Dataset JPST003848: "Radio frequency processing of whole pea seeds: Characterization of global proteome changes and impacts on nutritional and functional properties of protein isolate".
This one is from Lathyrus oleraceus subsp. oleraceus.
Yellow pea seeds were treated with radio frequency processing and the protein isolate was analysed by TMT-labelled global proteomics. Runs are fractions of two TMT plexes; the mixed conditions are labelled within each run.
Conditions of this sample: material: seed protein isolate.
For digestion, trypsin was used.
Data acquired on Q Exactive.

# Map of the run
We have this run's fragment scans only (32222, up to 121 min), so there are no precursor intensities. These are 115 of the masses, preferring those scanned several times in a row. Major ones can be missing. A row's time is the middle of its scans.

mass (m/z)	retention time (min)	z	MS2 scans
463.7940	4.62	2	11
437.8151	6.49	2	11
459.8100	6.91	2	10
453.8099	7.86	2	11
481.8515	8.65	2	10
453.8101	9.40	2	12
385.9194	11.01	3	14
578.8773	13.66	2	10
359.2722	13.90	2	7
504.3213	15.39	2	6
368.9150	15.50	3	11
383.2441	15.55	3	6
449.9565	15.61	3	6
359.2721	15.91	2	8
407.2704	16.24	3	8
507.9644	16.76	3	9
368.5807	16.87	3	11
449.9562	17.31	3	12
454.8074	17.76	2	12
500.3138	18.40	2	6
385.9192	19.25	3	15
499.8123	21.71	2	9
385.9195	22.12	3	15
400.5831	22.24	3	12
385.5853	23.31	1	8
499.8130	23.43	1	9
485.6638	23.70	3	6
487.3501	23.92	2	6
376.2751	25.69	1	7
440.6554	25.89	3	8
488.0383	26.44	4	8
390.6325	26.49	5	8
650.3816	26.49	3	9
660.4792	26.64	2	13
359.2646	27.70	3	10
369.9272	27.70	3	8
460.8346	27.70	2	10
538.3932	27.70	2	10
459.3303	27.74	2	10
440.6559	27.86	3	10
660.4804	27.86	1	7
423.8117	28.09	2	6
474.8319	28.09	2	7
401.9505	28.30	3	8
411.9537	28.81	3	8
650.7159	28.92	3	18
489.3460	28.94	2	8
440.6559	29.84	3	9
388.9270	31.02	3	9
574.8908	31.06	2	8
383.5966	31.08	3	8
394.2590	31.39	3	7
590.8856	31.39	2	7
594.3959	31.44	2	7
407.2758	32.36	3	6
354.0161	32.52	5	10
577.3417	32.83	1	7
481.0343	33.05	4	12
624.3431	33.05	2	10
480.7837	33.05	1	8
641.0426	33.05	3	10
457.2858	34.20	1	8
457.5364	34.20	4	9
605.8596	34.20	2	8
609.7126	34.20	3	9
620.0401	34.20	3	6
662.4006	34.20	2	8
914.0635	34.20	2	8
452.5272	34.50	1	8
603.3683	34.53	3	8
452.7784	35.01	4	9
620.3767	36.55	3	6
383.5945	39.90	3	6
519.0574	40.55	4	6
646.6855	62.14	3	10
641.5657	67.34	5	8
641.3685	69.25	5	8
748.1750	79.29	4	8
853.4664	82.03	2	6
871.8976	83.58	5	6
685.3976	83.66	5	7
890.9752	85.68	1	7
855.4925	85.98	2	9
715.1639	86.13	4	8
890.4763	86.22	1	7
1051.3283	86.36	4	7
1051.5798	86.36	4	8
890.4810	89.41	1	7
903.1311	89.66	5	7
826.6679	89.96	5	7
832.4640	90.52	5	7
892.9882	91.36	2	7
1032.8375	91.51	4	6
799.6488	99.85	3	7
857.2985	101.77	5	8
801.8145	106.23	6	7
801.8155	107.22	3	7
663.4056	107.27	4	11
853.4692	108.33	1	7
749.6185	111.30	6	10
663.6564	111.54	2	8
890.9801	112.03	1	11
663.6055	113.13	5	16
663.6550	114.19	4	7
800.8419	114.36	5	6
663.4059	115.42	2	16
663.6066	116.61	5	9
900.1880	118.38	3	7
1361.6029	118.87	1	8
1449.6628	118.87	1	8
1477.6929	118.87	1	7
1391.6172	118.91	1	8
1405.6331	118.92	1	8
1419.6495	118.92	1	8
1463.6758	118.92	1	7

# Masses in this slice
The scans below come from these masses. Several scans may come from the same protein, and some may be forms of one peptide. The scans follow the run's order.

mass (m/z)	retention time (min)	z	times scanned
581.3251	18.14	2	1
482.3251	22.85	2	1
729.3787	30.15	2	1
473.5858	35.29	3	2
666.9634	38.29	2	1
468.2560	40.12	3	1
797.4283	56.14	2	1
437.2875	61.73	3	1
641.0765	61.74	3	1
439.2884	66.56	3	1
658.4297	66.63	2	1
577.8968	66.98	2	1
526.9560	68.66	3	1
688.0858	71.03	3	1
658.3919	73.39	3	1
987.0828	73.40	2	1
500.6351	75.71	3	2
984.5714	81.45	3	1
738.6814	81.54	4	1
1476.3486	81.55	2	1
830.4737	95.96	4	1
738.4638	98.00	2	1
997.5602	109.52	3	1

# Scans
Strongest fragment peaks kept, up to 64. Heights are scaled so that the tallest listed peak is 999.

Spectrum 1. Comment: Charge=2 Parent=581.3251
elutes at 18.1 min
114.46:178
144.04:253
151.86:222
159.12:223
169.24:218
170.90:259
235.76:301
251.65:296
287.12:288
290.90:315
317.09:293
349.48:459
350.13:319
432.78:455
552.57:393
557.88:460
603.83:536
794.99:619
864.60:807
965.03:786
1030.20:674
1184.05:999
Top candidate: not identified

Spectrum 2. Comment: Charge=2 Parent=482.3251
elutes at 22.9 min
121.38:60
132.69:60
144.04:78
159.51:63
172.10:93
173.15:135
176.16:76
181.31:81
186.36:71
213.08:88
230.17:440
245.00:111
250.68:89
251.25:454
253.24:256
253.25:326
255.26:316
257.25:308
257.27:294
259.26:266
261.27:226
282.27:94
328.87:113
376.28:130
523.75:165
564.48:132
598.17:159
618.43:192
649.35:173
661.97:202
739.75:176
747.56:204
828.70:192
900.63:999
Top candidate: none found

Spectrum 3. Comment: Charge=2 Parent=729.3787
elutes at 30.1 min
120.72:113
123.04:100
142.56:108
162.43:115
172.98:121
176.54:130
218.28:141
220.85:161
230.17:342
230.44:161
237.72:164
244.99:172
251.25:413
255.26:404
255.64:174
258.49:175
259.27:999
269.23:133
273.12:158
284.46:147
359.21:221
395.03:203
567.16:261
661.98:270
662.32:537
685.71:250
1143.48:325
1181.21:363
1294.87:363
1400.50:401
Top candidate: not identified

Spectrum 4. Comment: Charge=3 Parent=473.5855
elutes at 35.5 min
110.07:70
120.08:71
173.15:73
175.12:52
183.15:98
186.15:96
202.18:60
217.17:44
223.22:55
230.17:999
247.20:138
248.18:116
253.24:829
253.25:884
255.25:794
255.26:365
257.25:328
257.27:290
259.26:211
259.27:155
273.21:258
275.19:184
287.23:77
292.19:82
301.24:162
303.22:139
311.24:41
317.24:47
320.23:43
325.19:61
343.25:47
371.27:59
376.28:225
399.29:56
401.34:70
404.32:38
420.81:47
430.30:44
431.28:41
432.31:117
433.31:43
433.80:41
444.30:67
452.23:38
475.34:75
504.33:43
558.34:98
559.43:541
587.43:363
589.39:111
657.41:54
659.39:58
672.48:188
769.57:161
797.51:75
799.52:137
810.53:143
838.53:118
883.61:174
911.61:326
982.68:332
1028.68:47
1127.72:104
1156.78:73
Top candidate: [+229.1629]-LTNTLM[+15.9949]MHGR
Match probability: 0.45
Lower-ranked matches: [+229.1629]-LTNTLMM[+15.9949]HGR - 0.45
Same sequence; the site is what is uncertain.
Marked peaks (top candidate):
mz,ion
230.17,whole tag
558.34,b3
110.07,immonium H
444.30,b2
659.39,b4
175.12,y1
343.25,b1

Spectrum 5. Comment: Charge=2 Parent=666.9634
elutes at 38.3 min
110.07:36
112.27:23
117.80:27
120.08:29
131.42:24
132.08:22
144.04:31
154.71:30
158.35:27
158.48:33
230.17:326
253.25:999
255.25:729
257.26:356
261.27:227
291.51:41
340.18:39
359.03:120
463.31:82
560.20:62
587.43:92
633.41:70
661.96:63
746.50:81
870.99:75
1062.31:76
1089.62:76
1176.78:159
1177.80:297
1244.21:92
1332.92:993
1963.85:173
Top candidate: [+229.1629]-K[+229.1629]IRIVVF
Match probability: 0.25
Lower-ranked matches: none close
Marked peaks:
mz,ion
1332.92,precursor
230.17,whole tag
587.43,b1
746.50,y6
633.41,y5
120.08,immonium F

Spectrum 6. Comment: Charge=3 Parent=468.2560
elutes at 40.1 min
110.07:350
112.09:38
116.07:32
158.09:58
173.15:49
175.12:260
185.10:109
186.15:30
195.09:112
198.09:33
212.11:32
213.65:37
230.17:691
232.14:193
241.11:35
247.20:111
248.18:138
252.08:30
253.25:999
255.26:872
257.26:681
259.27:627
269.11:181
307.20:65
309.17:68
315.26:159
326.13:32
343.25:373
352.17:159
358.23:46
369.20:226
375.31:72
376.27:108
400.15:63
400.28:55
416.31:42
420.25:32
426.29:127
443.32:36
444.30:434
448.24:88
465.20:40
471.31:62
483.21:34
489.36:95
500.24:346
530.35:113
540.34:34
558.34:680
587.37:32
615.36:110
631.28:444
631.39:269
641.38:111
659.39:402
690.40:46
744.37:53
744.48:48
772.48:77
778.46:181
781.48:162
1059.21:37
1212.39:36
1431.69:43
Top candidate: [+229.1629]-LTNTLMMHGR
Match probability: 0.99
Lower-ranked matches: none close
Marked peaks:
mz,ion
230.17,whole tag
558.34,b3
631.28,y5
444.30,b2
659.39,b4
343.25,b1
110.07,immonium H
500.24,y4
631.39,a4
175.12,y1
369.20,y3
232.14,y2
269.11,internal MH
315.26,a1
352.17,y3-NH3
426.29,b2-H2O
530.35,a3
195.09,internal HG
641.38,b4-H2O
185.10,y3^2+
772.48,b5
400.15,internal MMH
158.09,y1-NH3
744.37,y6
744.48,a5
416.31,a2
112.09,immonium R-NH3
241.11,internal MH-CO
483.21,y4-NH3
540.34,b3-H2O
326.13,internal MHG

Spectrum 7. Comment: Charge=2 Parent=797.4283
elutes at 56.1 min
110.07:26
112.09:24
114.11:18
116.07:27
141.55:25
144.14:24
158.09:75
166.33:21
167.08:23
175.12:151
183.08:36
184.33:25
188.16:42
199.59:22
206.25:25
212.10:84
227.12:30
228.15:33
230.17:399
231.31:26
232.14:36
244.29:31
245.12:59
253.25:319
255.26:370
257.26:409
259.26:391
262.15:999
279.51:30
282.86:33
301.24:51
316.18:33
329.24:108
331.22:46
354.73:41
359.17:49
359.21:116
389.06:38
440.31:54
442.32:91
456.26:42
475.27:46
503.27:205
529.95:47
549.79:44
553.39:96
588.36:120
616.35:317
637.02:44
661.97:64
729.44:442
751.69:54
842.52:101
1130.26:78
Top candidate: unknown

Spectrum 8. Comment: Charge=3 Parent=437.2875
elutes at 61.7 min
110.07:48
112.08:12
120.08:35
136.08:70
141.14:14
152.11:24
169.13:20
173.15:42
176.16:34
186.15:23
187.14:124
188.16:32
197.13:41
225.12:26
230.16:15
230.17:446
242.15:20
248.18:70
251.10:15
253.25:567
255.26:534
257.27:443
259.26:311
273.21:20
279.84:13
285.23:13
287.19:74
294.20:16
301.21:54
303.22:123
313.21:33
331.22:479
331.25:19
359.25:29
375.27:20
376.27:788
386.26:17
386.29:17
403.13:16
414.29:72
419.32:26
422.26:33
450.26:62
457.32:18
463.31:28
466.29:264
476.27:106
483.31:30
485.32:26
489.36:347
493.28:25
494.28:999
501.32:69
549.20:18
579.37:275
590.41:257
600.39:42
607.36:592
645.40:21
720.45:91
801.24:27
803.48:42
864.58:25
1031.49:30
Top candidate: [+229.1629]-TYLLTLK[+229.1629]
Match probability: 0.99
Lower-ranked matches: none close
Marked peaks:
mz,ion
494.28,b2
376.27,y1
607.36,b3
331.22,b1
230.17,whole tag
489.36,y2
579.37,a3
466.29,a2
590.41,y3
303.22,a1
476.27,b2-H2O
720.45,b4
287.19,y3-NH3^2+
136.08,immonium Y
803.48,b5-H2O
359.25,y1-NH3

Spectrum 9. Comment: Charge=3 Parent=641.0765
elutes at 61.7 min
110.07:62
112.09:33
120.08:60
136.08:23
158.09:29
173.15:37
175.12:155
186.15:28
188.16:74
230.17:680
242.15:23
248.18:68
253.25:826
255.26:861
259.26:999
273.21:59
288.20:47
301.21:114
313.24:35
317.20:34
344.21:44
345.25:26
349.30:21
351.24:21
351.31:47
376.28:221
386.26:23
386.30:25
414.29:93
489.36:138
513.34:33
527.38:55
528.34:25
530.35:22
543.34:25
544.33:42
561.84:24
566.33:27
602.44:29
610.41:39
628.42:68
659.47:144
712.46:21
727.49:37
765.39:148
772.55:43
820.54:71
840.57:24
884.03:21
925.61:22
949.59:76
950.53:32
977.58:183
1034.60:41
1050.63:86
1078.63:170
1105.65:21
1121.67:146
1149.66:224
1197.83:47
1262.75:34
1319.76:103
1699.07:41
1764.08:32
Top candidate: [+229.1629]-NK[+229.1629]FETAIGILK[+229.1629]
Match probability: 0.99
Lower-ranked matches: none close
Marked peaks:
mz,ion
230.17,whole tag
1149.66,b6
376.28,y1
977.58,b4
1078.63,b5
1121.67,a6
659.47,y4
489.36,y2
1319.76,b8
1050.63,a5
949.59,a4
820.54,a3
120.08,immonium F
344.21,b1
772.55,y5
1262.75,b7
602.44,y3
566.33,b6-H2O^2+
242.15,internal AIG
351.24,b2^2+

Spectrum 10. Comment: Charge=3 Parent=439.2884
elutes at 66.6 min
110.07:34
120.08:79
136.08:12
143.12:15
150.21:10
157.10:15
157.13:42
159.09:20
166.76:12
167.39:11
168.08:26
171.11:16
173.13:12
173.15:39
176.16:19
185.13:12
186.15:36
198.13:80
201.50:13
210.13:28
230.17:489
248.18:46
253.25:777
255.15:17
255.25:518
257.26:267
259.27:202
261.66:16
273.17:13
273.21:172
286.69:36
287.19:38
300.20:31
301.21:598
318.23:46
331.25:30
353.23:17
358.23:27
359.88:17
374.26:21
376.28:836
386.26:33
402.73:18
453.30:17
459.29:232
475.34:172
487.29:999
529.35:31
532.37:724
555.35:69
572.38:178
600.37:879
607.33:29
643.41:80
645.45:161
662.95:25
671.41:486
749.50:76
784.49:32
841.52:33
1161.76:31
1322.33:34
Top candidate: [+229.1629]-AWLALGVK[+229.1629]
Match probability: 0.99
Lower-ranked matches: none close
Marked peaks:
mz,ion
487.29,b2
600.37,b3
376.28,y1
532.37,y3
301.21,b1
230.17,whole tag
671.41,b4
459.29,a2
572.38,a3
475.34,y2
273.21,a1
645.45,y4
643.41,a4
157.13,internal LA-CO
841.52,b6
784.49,b5
159.09,immonium W
171.11,internal LG
157.10,internal GV
143.12,internal LG-CO
185.13,internal LA

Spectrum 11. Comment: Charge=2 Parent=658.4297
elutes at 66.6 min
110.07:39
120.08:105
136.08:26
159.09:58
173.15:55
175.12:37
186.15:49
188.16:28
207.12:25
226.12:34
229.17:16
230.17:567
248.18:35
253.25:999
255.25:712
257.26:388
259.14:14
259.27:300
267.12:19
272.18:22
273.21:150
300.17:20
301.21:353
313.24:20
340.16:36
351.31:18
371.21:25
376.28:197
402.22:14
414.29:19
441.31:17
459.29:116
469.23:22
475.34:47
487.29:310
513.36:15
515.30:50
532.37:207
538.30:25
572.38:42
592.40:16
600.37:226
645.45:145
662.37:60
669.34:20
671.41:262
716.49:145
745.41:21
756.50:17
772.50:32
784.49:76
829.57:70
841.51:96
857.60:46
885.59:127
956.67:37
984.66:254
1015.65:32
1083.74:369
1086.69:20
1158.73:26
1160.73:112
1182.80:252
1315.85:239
Same neutral mass as scan 10, at another charge and at about the same time. The peaks in common include scan 10's b3, b4, b5, b6, y1, y2, y3 and y4.
Top candidate: [+229.1629]-AWLALGVK[+229.1629]
Match probability: 0.99
Lower-ranked matches: none close
Marked peaks:
mz,ion
230.17,whole tag
301.21,b1
487.29,b2
671.41,b4
1315.85,precursor
600.37,b3
532.37,y3
376.28,y1
273.21,a1
645.45,y4
716.49,y5
459.29,a2
841.51,b6
784.49,b5
829.57,y6
159.09,immonium W
475.34,y2
572.38,a3
1015.65,y7
371.21,internal WLA
756.50,a5

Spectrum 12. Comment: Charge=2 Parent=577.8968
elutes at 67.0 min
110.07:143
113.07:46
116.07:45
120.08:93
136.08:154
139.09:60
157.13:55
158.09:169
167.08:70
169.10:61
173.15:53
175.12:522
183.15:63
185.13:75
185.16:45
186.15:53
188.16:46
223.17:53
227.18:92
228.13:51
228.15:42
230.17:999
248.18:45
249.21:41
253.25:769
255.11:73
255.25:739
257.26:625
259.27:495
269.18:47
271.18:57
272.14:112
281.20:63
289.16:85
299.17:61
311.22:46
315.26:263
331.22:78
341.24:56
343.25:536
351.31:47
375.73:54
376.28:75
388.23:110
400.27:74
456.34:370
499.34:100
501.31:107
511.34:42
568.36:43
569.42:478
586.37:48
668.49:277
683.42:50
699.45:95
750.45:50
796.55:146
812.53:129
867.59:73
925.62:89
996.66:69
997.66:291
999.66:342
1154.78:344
Top candidate: [+229.1629]-LLLVQALR
Match probability: 0.99
Lower-ranked matches: none close
Marked peaks:
mz,ion
230.17,whole tag
343.25,b1
175.12,y1
569.42,b3
456.34,b2
1154.78,precursor
668.49,b4
315.26,a1
158.09,y1-NH3
796.55,b5
812.53,y7
699.45,y6
867.59,b6
299.17,internal VQA
271.18,y2-NH3
586.37,y5

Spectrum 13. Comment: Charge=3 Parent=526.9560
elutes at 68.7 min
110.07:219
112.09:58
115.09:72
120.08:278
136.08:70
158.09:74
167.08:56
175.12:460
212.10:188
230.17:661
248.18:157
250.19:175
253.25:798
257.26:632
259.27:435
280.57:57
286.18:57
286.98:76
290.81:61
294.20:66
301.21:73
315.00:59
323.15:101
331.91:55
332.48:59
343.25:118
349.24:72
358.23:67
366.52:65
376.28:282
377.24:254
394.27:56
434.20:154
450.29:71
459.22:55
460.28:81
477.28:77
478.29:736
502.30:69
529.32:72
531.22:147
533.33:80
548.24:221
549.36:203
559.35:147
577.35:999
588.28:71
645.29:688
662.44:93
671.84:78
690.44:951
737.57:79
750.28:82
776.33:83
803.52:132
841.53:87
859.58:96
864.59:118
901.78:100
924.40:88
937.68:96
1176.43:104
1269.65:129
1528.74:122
Top candidate: [+229.1629]-FTVLLMPNGSDR
Match probability: 0.99
Lower-ranked matches: none close
Marked peaks:
mz,ion
577.35,b3
690.44,b4
478.29,b2
645.29,y6
230.17,whole tag
175.12,y1
120.08,immonium F
377.24,b1
548.24,y5
549.36,a3
212.10,internal PN
434.20,y4
531.22,y5-NH3
559.35,b3-H2O
803.52,b5
323.15,y6^2+
662.44,a4
776.33,y7
460.28,b2-H2O
158.09,y1-NH3
349.24,a1
450.29,a2
112.09,immonium R-NH3

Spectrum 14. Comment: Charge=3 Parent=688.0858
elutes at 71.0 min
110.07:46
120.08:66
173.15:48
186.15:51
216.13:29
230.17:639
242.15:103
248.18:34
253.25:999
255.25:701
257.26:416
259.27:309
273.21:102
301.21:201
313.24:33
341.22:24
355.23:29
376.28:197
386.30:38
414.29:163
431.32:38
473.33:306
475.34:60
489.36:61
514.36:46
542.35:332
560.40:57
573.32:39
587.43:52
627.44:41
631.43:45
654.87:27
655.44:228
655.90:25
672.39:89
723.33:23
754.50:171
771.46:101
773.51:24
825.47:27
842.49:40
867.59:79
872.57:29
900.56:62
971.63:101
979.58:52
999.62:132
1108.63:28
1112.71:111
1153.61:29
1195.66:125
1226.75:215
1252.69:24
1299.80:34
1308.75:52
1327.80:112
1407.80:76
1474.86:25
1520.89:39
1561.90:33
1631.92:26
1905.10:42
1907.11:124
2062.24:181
Top candidate: [+229.1629]-ALQLVISEC[+45.9877]K[+229.1629]PK[+229.1629]
Match probability: 0.90
Lower-ranked matches: none close
Marked peaks:
mz,ion
230.17,whole tag
542.35,b3
473.33,y2
655.44,b4
301.21,b1
376.28,y1
2062.24,precursor
754.50,b5
414.29,b2
1195.66,y6
273.21,a1
867.59,b6
1407.80,y8
979.58,y4
1308.75,y7
514.36,a3
627.44,a4
1520.89,y9
386.30,a2
355.23,internal LQL
1108.63,y5
654.87,y7^2+
1631.92,y10-NH3
341.22,internal QLV
723.33,internal SEC[+45.9877]K[+229.1629]

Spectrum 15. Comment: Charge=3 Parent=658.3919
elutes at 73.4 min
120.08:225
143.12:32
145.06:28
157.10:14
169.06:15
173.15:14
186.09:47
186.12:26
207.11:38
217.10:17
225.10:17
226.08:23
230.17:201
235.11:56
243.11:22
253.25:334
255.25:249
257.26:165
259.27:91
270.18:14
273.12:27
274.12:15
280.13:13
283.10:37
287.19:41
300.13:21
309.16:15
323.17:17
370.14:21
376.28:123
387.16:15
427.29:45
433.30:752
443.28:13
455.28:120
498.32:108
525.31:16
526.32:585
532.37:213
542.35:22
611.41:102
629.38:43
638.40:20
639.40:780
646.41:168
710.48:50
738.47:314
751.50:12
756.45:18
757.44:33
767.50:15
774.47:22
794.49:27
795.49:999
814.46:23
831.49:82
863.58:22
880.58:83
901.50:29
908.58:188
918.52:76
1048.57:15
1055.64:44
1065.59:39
Top candidate: [+229.1629]-GPAALVGIFSGQNVGK[+229.1629]
Match probability: 0.65
Lower-ranked matches: [+229.1629]-GPAALVGLFSGQNVGK[+229.1629] - 0.35
Mass alone cannot separate the I and L versions.
Marked peaks (top candidate):
mz,ion
795.49,b7
639.40,b5
433.30,y2
526.32,b4
738.47,b6
120.08,immonium F
532.37,y3
230.17,whole tag
908.58,b8
646.41,y4
376.28,y1
455.28,b3
498.32,a4
611.41,a5
880.58,a8
831.49,y6
918.52,y7
235.11,internal FS
710.48,a6
186.09,internal GQ
427.29,a3
1055.64,b9
629.38,y4-NH3
287.19,b1
1065.59,y8
207.11,internal FS-CO
757.44,y5-NH3
901.50,y7-NH3
145.06,internal SG
273.12,internal SGQ
814.46,y6-NH3
243.11,internal QN
774.47,y5
300.13,internal GQN
217.10,internal FS-H2O
767.50,a7
387.16,internal SGQN
1048.57,y8-NH3
157.10,internal VG
270.18,internal LVG

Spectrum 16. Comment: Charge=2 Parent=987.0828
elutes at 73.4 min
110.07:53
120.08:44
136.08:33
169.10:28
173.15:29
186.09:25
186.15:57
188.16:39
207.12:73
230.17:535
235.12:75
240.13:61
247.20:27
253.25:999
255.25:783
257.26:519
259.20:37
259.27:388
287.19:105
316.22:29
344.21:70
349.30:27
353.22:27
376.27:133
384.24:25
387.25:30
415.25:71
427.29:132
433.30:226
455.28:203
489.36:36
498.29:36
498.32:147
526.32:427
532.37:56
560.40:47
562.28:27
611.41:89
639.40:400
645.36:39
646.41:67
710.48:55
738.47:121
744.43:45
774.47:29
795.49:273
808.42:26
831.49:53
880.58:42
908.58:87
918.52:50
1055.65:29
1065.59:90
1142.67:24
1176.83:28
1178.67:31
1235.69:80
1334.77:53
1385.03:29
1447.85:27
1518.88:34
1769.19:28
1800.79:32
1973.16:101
Top candidate: [+229.1629]-GPAALVGIFSGQNVGK[+229.1629]
Match probability: 0.65
Lower-ranked matches: [+229.1629]-GPAALVGLFSGQNVGK[+229.1629] - 0.35
Mass alone cannot separate the I and L versions.
Marked peaks (top candidate):
mz,ion
230.17,whole tag
526.32,b4
639.40,b5
795.49,b7
433.30,y2
455.28,b3
498.32,a4
376.27,y1
427.29,a3
738.47,b6
287.19,b1
1973.16,precursor
1065.59,y8
611.41,a5
908.58,b8
1235.69,y10
646.41,y4
240.13,internal PAA
532.37,y3
710.48,a6
1334.77,y11
831.49,y6
918.52,y7
120.08,immonium F
880.58,a8
259.20,a1
1518.88,y13
1178.67,y9
1055.65,b9
774.47,y5
353.22,internal PAAL
1447.85,y12
384.24,b2

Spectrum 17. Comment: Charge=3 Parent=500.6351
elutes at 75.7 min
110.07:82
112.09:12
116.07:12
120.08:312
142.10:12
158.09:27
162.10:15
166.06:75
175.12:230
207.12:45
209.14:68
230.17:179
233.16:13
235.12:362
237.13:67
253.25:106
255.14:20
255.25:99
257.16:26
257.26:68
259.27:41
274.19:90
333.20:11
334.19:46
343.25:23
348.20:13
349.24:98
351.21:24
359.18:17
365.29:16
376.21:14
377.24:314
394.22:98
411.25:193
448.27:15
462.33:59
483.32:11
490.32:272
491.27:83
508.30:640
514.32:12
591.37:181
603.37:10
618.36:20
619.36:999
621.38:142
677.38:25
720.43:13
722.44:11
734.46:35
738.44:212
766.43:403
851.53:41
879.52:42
Top candidate: [+229.1629]-FLEFILPHVR
Match probability: 0.99
Lower-ranked matches: none close
Marked peaks:
mz,ion
619.36,b3
508.30,y4
766.43,b4
235.12,internal PH
377.24,b1
120.08,immonium F
490.32,b2
175.12,y1
738.44,a4
411.25,y3
591.37,a3
230.17,whole tag
621.38,y5
349.24,a1
394.22,y3-NH3
274.19,y2
491.27,y4-NH3
110.07,immonium H
209.14,internal HV-CO
237.13,internal HV
462.33,a2
334.19,internal PHV
207.12,internal PH-CO
879.52,b5
851.53,a5
734.46,y6
158.09,y1-NH3
257.16,y2-NH3
348.20,internal LPH
112.09,immonium R-NH3

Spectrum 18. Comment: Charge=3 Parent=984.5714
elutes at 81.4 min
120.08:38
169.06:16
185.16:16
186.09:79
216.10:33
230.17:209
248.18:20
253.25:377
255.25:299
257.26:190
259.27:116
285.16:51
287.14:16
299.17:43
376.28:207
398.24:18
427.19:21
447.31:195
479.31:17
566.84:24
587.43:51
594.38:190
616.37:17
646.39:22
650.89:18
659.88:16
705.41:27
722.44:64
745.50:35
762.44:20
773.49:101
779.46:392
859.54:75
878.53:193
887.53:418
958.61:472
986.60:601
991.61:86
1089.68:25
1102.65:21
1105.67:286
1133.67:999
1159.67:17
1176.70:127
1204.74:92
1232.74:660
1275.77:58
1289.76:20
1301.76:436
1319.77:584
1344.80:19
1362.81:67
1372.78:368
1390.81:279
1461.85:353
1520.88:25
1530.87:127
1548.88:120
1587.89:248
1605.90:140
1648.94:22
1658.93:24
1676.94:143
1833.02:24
Top candidate: [+229.1629]-K[+229.1629]GENVFVSAASGAVGQLVGQFAK[+229.1629]
Match probability: 0.99
Lower-ranked matches: none close
Marked peaks:
mz,ion
1133.67,b6
1232.74,b7
986.60,b5
1319.77,b8
958.61,a5
1301.76,b8-H2O
887.53,b4
779.46,y5
1461.85,b10
1105.67,a6
1390.81,b9
1587.89,b12-H2O
230.17,whole tag
376.28,y1
447.31,y2
878.53,y6
594.38,y3
1676.94,b13
1605.90,b12
1530.87,b11-H2O
1176.70,y9
1548.88,b11
773.49,b3
1204.74,a7
991.61,y7
186.09,internal GQ
859.54,a4
1362.81,a9
722.44,y4
1275.77,y10
587.43,b1
285.16,internal VGQ
299.17,internal GQL
120.08,immonium F
745.50,a3
216.10,internal ASG
705.41,y4-NH3
1520.88,a11
1833.02,b15
1658.93,b13-H2O
1648.94,a13
1102.65,y8-NH3
762.44,y5-NH3
398.24,internal VGQL
1159.67,y9-NH3
287.14,internal AASG

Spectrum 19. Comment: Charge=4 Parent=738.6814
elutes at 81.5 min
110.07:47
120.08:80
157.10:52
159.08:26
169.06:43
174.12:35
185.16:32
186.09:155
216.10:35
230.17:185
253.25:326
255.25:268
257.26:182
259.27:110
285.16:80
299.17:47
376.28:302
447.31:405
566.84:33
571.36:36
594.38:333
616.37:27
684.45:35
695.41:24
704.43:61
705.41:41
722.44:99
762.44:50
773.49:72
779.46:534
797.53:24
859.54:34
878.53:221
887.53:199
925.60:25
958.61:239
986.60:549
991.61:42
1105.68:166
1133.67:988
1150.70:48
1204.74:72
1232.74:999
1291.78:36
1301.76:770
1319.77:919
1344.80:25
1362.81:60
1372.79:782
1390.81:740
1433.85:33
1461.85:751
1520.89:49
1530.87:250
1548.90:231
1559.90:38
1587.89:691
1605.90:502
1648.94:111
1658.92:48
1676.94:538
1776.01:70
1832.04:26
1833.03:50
The same neutral mass as scan 18, at another charge and at about the same time. The peaks in common include scan 18's b15, y1, y2, y3, y4, y5, y6 and y7.
Top candidate: [+229.1629]-K[+229.1629]GENVFVSAASGAVGQLVGQFAK[+229.1629]
Match probability: 0.99
Lower-ranked matches: none close
Marked peaks:
mz,ion
1232.74,b7
1133.67,b6
1319.77,b8
1372.79,b9-H2O
1301.76,b8-H2O
1461.85,b10
1390.81,b9
1587.89,b12-H2O
986.60,b5
1676.94,b13
779.46,y5
1605.90,b12
447.31,y2
594.38,y3
376.28,y1
1530.87,b11-H2O
958.61,a5
878.53,y6
887.53,b4
230.17,whole tag
1105.68,a6
186.09,internal GQ
1648.94,a13
722.44,y4
285.16,internal VGQ
120.08,immonium F
1204.74,a7
773.49,b3
1776.01,b14
704.43,y4-H2O
1362.81,a9
157.10,internal VG
762.44,y5-NH3
1833.03,b15
1658.92,b13-H2O
299.17,internal GQL
991.61,y7
705.41,y4-NH3
1291.78,a8
216.10,internal ASG
859.54,a4
1433.85,a10
159.08,internal SA

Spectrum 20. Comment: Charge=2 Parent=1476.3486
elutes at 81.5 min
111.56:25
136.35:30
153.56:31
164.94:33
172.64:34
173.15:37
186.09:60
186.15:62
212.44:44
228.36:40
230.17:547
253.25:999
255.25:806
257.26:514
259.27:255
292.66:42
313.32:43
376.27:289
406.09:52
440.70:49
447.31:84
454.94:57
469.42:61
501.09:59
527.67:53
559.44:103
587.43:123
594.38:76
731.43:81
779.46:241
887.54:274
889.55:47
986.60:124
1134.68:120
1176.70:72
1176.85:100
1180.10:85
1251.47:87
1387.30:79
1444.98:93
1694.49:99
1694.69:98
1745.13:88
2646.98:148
The same neutral mass as scan 18, at another charge and at about the same time. The peaks in common include that scan's b1, b4, b5, y1, y2, y3, y5 and y9.
Top candidate: [+229.1629]-K[+229.1629]GENVFVSAASGAVGQLVGQFAK[+229.1629]
Match probability: 0.90
Lower-ranked matches: none close
Marked peaks:
mz,ion
230.17,whole tag
376.27,y1
887.54,b4
779.46,y5
986.60,b5
587.43,b1
559.44,a1
447.31,y2
594.38,y3
1176.70,y9

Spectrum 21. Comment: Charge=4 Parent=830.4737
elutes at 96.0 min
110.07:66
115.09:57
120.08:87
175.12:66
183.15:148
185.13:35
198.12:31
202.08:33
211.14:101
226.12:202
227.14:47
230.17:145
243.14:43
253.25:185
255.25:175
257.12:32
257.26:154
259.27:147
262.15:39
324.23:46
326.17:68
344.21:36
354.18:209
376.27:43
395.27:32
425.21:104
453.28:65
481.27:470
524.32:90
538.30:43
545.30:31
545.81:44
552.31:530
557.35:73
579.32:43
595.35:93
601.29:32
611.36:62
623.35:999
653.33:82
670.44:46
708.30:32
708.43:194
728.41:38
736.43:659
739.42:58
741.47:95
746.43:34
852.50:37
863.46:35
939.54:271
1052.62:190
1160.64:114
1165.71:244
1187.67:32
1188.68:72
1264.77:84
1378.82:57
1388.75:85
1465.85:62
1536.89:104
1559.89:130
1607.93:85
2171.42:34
Top candidate: [+229.1629]-GGHAAIPQQAIDPILAASNVIISLQHLVSR
Match probability: 0.99
Lower-ranked matches: none close
Marked peaks:
mz,ion
623.35,b5
736.43,b6
552.31,b4
481.27,b3
939.54,y8
1165.71,y10
354.18,internal PQQ
226.12,internal PQ
708.43,a6
1052.62,y9
183.15,internal IP-CO
230.17,whole tag
1160.64,b10
425.21,internal PQQA
1536.89,y14
211.14,internal IP
595.35,a5
524.32,a4
1607.93,y15
1388.75,b12
1264.77,y11
653.33,internal PQQAID
326.17,internal IDP
175.12,y1
110.07,immonium H
453.28,a3
1465.85,y13
611.36,y5
739.42,y6
1378.82,y12
324.23,internal PIL
538.30,internal PQQAI
262.15,y2
852.50,y7
344.21,b2
185.13,internal AI
202.08,internal SN
257.12,internal QQ
395.27,internal PILA
198.12,internal PQ-CO
545.30,b9^2+

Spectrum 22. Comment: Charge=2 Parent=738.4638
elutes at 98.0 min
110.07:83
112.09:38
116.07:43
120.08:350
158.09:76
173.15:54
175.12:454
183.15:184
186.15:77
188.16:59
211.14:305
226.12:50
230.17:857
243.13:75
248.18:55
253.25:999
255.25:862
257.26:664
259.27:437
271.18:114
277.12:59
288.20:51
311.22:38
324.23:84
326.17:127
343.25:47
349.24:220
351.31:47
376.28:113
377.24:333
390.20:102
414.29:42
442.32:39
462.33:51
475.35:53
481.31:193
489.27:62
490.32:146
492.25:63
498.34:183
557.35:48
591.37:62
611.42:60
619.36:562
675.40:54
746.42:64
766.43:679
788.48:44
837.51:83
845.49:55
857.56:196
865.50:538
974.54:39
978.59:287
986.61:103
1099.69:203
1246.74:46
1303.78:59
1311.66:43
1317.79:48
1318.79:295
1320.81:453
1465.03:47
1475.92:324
Top candidate: [+229.1629]-FLEFVLPLIR
Match probability: 0.99
Lower-ranked matches: none close
Marked peaks:
mz,ion
230.17,whole tag
766.43,b4
619.36,b3
865.50,b5
175.12,y1
120.08,immonium F
377.24,b1
1475.92,precursor
978.59,b6
349.24,a1
1099.69,y9
857.56,y7
481.31,y4-NH3
498.34,y4
490.32,b2
271.18,y2-NH3
986.61,y8
390.20,internal LEF
324.23,internal LPL
837.51,a5
158.09,y1-NH3
489.27,internal LEFV
591.37,a3
611.42,y5
462.33,a2
288.20,y2
112.09,immonium R-NH3

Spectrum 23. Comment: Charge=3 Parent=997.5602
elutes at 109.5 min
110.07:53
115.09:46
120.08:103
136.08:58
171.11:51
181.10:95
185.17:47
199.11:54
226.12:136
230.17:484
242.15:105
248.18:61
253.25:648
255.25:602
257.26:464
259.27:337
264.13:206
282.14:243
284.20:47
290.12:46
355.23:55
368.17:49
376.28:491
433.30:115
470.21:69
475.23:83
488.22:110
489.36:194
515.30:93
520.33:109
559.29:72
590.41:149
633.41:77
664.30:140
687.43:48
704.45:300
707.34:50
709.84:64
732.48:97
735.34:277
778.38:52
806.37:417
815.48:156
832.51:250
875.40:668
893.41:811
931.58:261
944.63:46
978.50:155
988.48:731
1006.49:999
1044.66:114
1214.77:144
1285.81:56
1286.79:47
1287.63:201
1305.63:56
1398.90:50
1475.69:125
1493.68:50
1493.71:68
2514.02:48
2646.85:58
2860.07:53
Top candidate: [+229.1629]-EGVC[+45.9877]AASLPTTMGVIAGLLVQNTLK[+229.1629]
Match probability: 0.90
Lower-ranked matches: none close
Marked peaks:
mz,ion
1006.49,b8
893.41,b7
988.48,b8-H2O
875.40,b7-H2O
376.28,y1
230.17,whole tag
806.37,b6
704.45,y4
735.34,b5
931.58,y6
832.51,y5
1287.63,b11-H2O
489.36,y2
815.48,y5-NH3
978.50,a8
590.41,y3
1214.77,y9
664.30,b4
1475.69,b13-H2O
1044.66,y7
488.22,internal PTTMG
242.15,internal IAG
181.10,internal PT-H2O
515.30,b3
1493.71,b13
1305.63,b11
1285.81,y10
355.23,internal IAGL
199.11,internal PT
778.38,a6
171.11,internal GL
1398.90,y11
707.34,a5
687.43,y4-NH3
284.20,internal VIA
290.12,internal TMG

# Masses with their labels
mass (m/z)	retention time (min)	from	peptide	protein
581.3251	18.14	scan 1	unknown	-
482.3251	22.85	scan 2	unknown	-
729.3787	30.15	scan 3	unknown	-
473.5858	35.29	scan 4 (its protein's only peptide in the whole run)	[+229.1629]-LTNTLM[+15.9949]MHGR (site uncertain)	Ribosomal protein S5 (A0A9D4WUB2) (rests on one peptide)
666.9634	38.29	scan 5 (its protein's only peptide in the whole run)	[+229.1629]-K[+229.1629]IRIVVF (only a guess)	Ras- protein RABH1b, variant 3 (A0A9D4WQR7), if the peptide is right (rests on one peptide)
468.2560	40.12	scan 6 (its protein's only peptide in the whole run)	[+229.1629]-LTNTLMMHGR	Ribosomal protein S5 (A0A9D4WUB2) (rests on one peptide)
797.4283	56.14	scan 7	unknown	-
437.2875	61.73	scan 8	[+229.1629]-TYLLTLK[+229.1629]	ATP synthase 24 kDa subunit, mitochondrial (A0A9D4VI41)
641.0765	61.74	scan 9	[+229.1629]-NK[+229.1629]FETAIGILK[+229.1629]	ATP synthase 24 kDa subunit, mitochondrial (A0A9D4VI41)
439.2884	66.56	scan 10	[+229.1629]-AWLALGVK[+229.1629]	ERBB-3 BINDING PROTEIN 1 (A0A9D4X406)
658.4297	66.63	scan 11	[+229.1629]-AWLALGVK[+229.1629]	ERBB-3 BINDING PROTEIN 1 (A0A9D4X406)
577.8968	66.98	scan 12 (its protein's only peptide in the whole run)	[+229.1629]-LLLVQALR	Calcium-transporting ATPase (A0A9D5GYH7) (rests on one peptide)
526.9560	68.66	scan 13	[+229.1629]-FTVLLMPNGSDR	ERBB-3 BINDING PROTEIN 1 (A0A9D4X406)
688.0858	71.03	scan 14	[+229.1629]-ALQLVISEC[+45.9877]K[+229.1629]PK[+229.1629]	ERBB-3 BINDING PROTEIN 1 (A0A9D4X406)
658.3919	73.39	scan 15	[+229.1629]-GPAALVGIFSGQNVGK[+229.1629] (I or L uncertain)	Enoyl reductase (ER) domain-containing protein (A0A9D4XLA9)
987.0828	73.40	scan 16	[+229.1629]-GPAALVGIFSGQNVGK[+229.1629] (I or L uncertain)	Enoyl reductase (ER) domain-containing protein (A0A9D4XLA9)
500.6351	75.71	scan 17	[+229.1629]-FLEFILPHVR	Enoyl reductase (ER) domain-containing protein (A0A9D4XLA9)
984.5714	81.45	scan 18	[+229.1629]-K[+229.1629]GENVFVSAASGAVGQLVGQFAK[+229.1629]	Enoyl reductase (ER) domain-containing protein (A0A9D4XLA9)
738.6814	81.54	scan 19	[+229.1629]-K[+229.1629]GENVFVSAASGAVGQLVGQFAK[+229.1629]	Enoyl reductase (ER) domain-containing protein (A0A9D4XLA9)
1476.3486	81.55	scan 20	[+229.1629]-K[+229.1629]GENVFVSAASGAVGQLVGQFAK[+229.1629]	Enoyl reductase (ER) domain-containing protein (A0A9D4XLA9)
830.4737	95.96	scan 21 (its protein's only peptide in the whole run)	[+229.1629]-GGHAAIPQQAIDPILAASNVIISLQHLVSR	IAA-amino acid hydrolase ILR1-like 1 (A0A9D5ASI2) (rests on one peptide)
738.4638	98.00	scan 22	[+229.1629]-FLEFVLPLIR	a variant or close relative of Enoyl reductase (ER) domain-containing protein (A0A9D4XLA9)
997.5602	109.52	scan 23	[+229.1629]-EGVC[+45.9877]AASLPTTMGVIAGLLVQNTLK[+229.1629]	Ubiquitin-like modifier-activating enzyme 5 (A0A9D5AE22)

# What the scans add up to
- Scans 8 and 9: 2 peptides of ATP synthase 24 kDa subunit, mitochondrial (KIW84_071369, A0A9D4VI41). These scans cover residues 143-153 and 206-212 of its 328 residues.
- Scans 10, 11, 13 and 14: 3 peptides of ERBB-3 BINDING PROTEIN 1 (KIW84_056729, A0A9D4X406). These scans cover residues 32-43, 317-328 and 350-357 of its 396 residues.
- Scans 15, 16, 17, 18, 19, 20 and 22: 4 peptides of Enoyl reductase (ER) domain-containing protein (KIW84_046206, A0A9D4XLA9) or of its close relatives.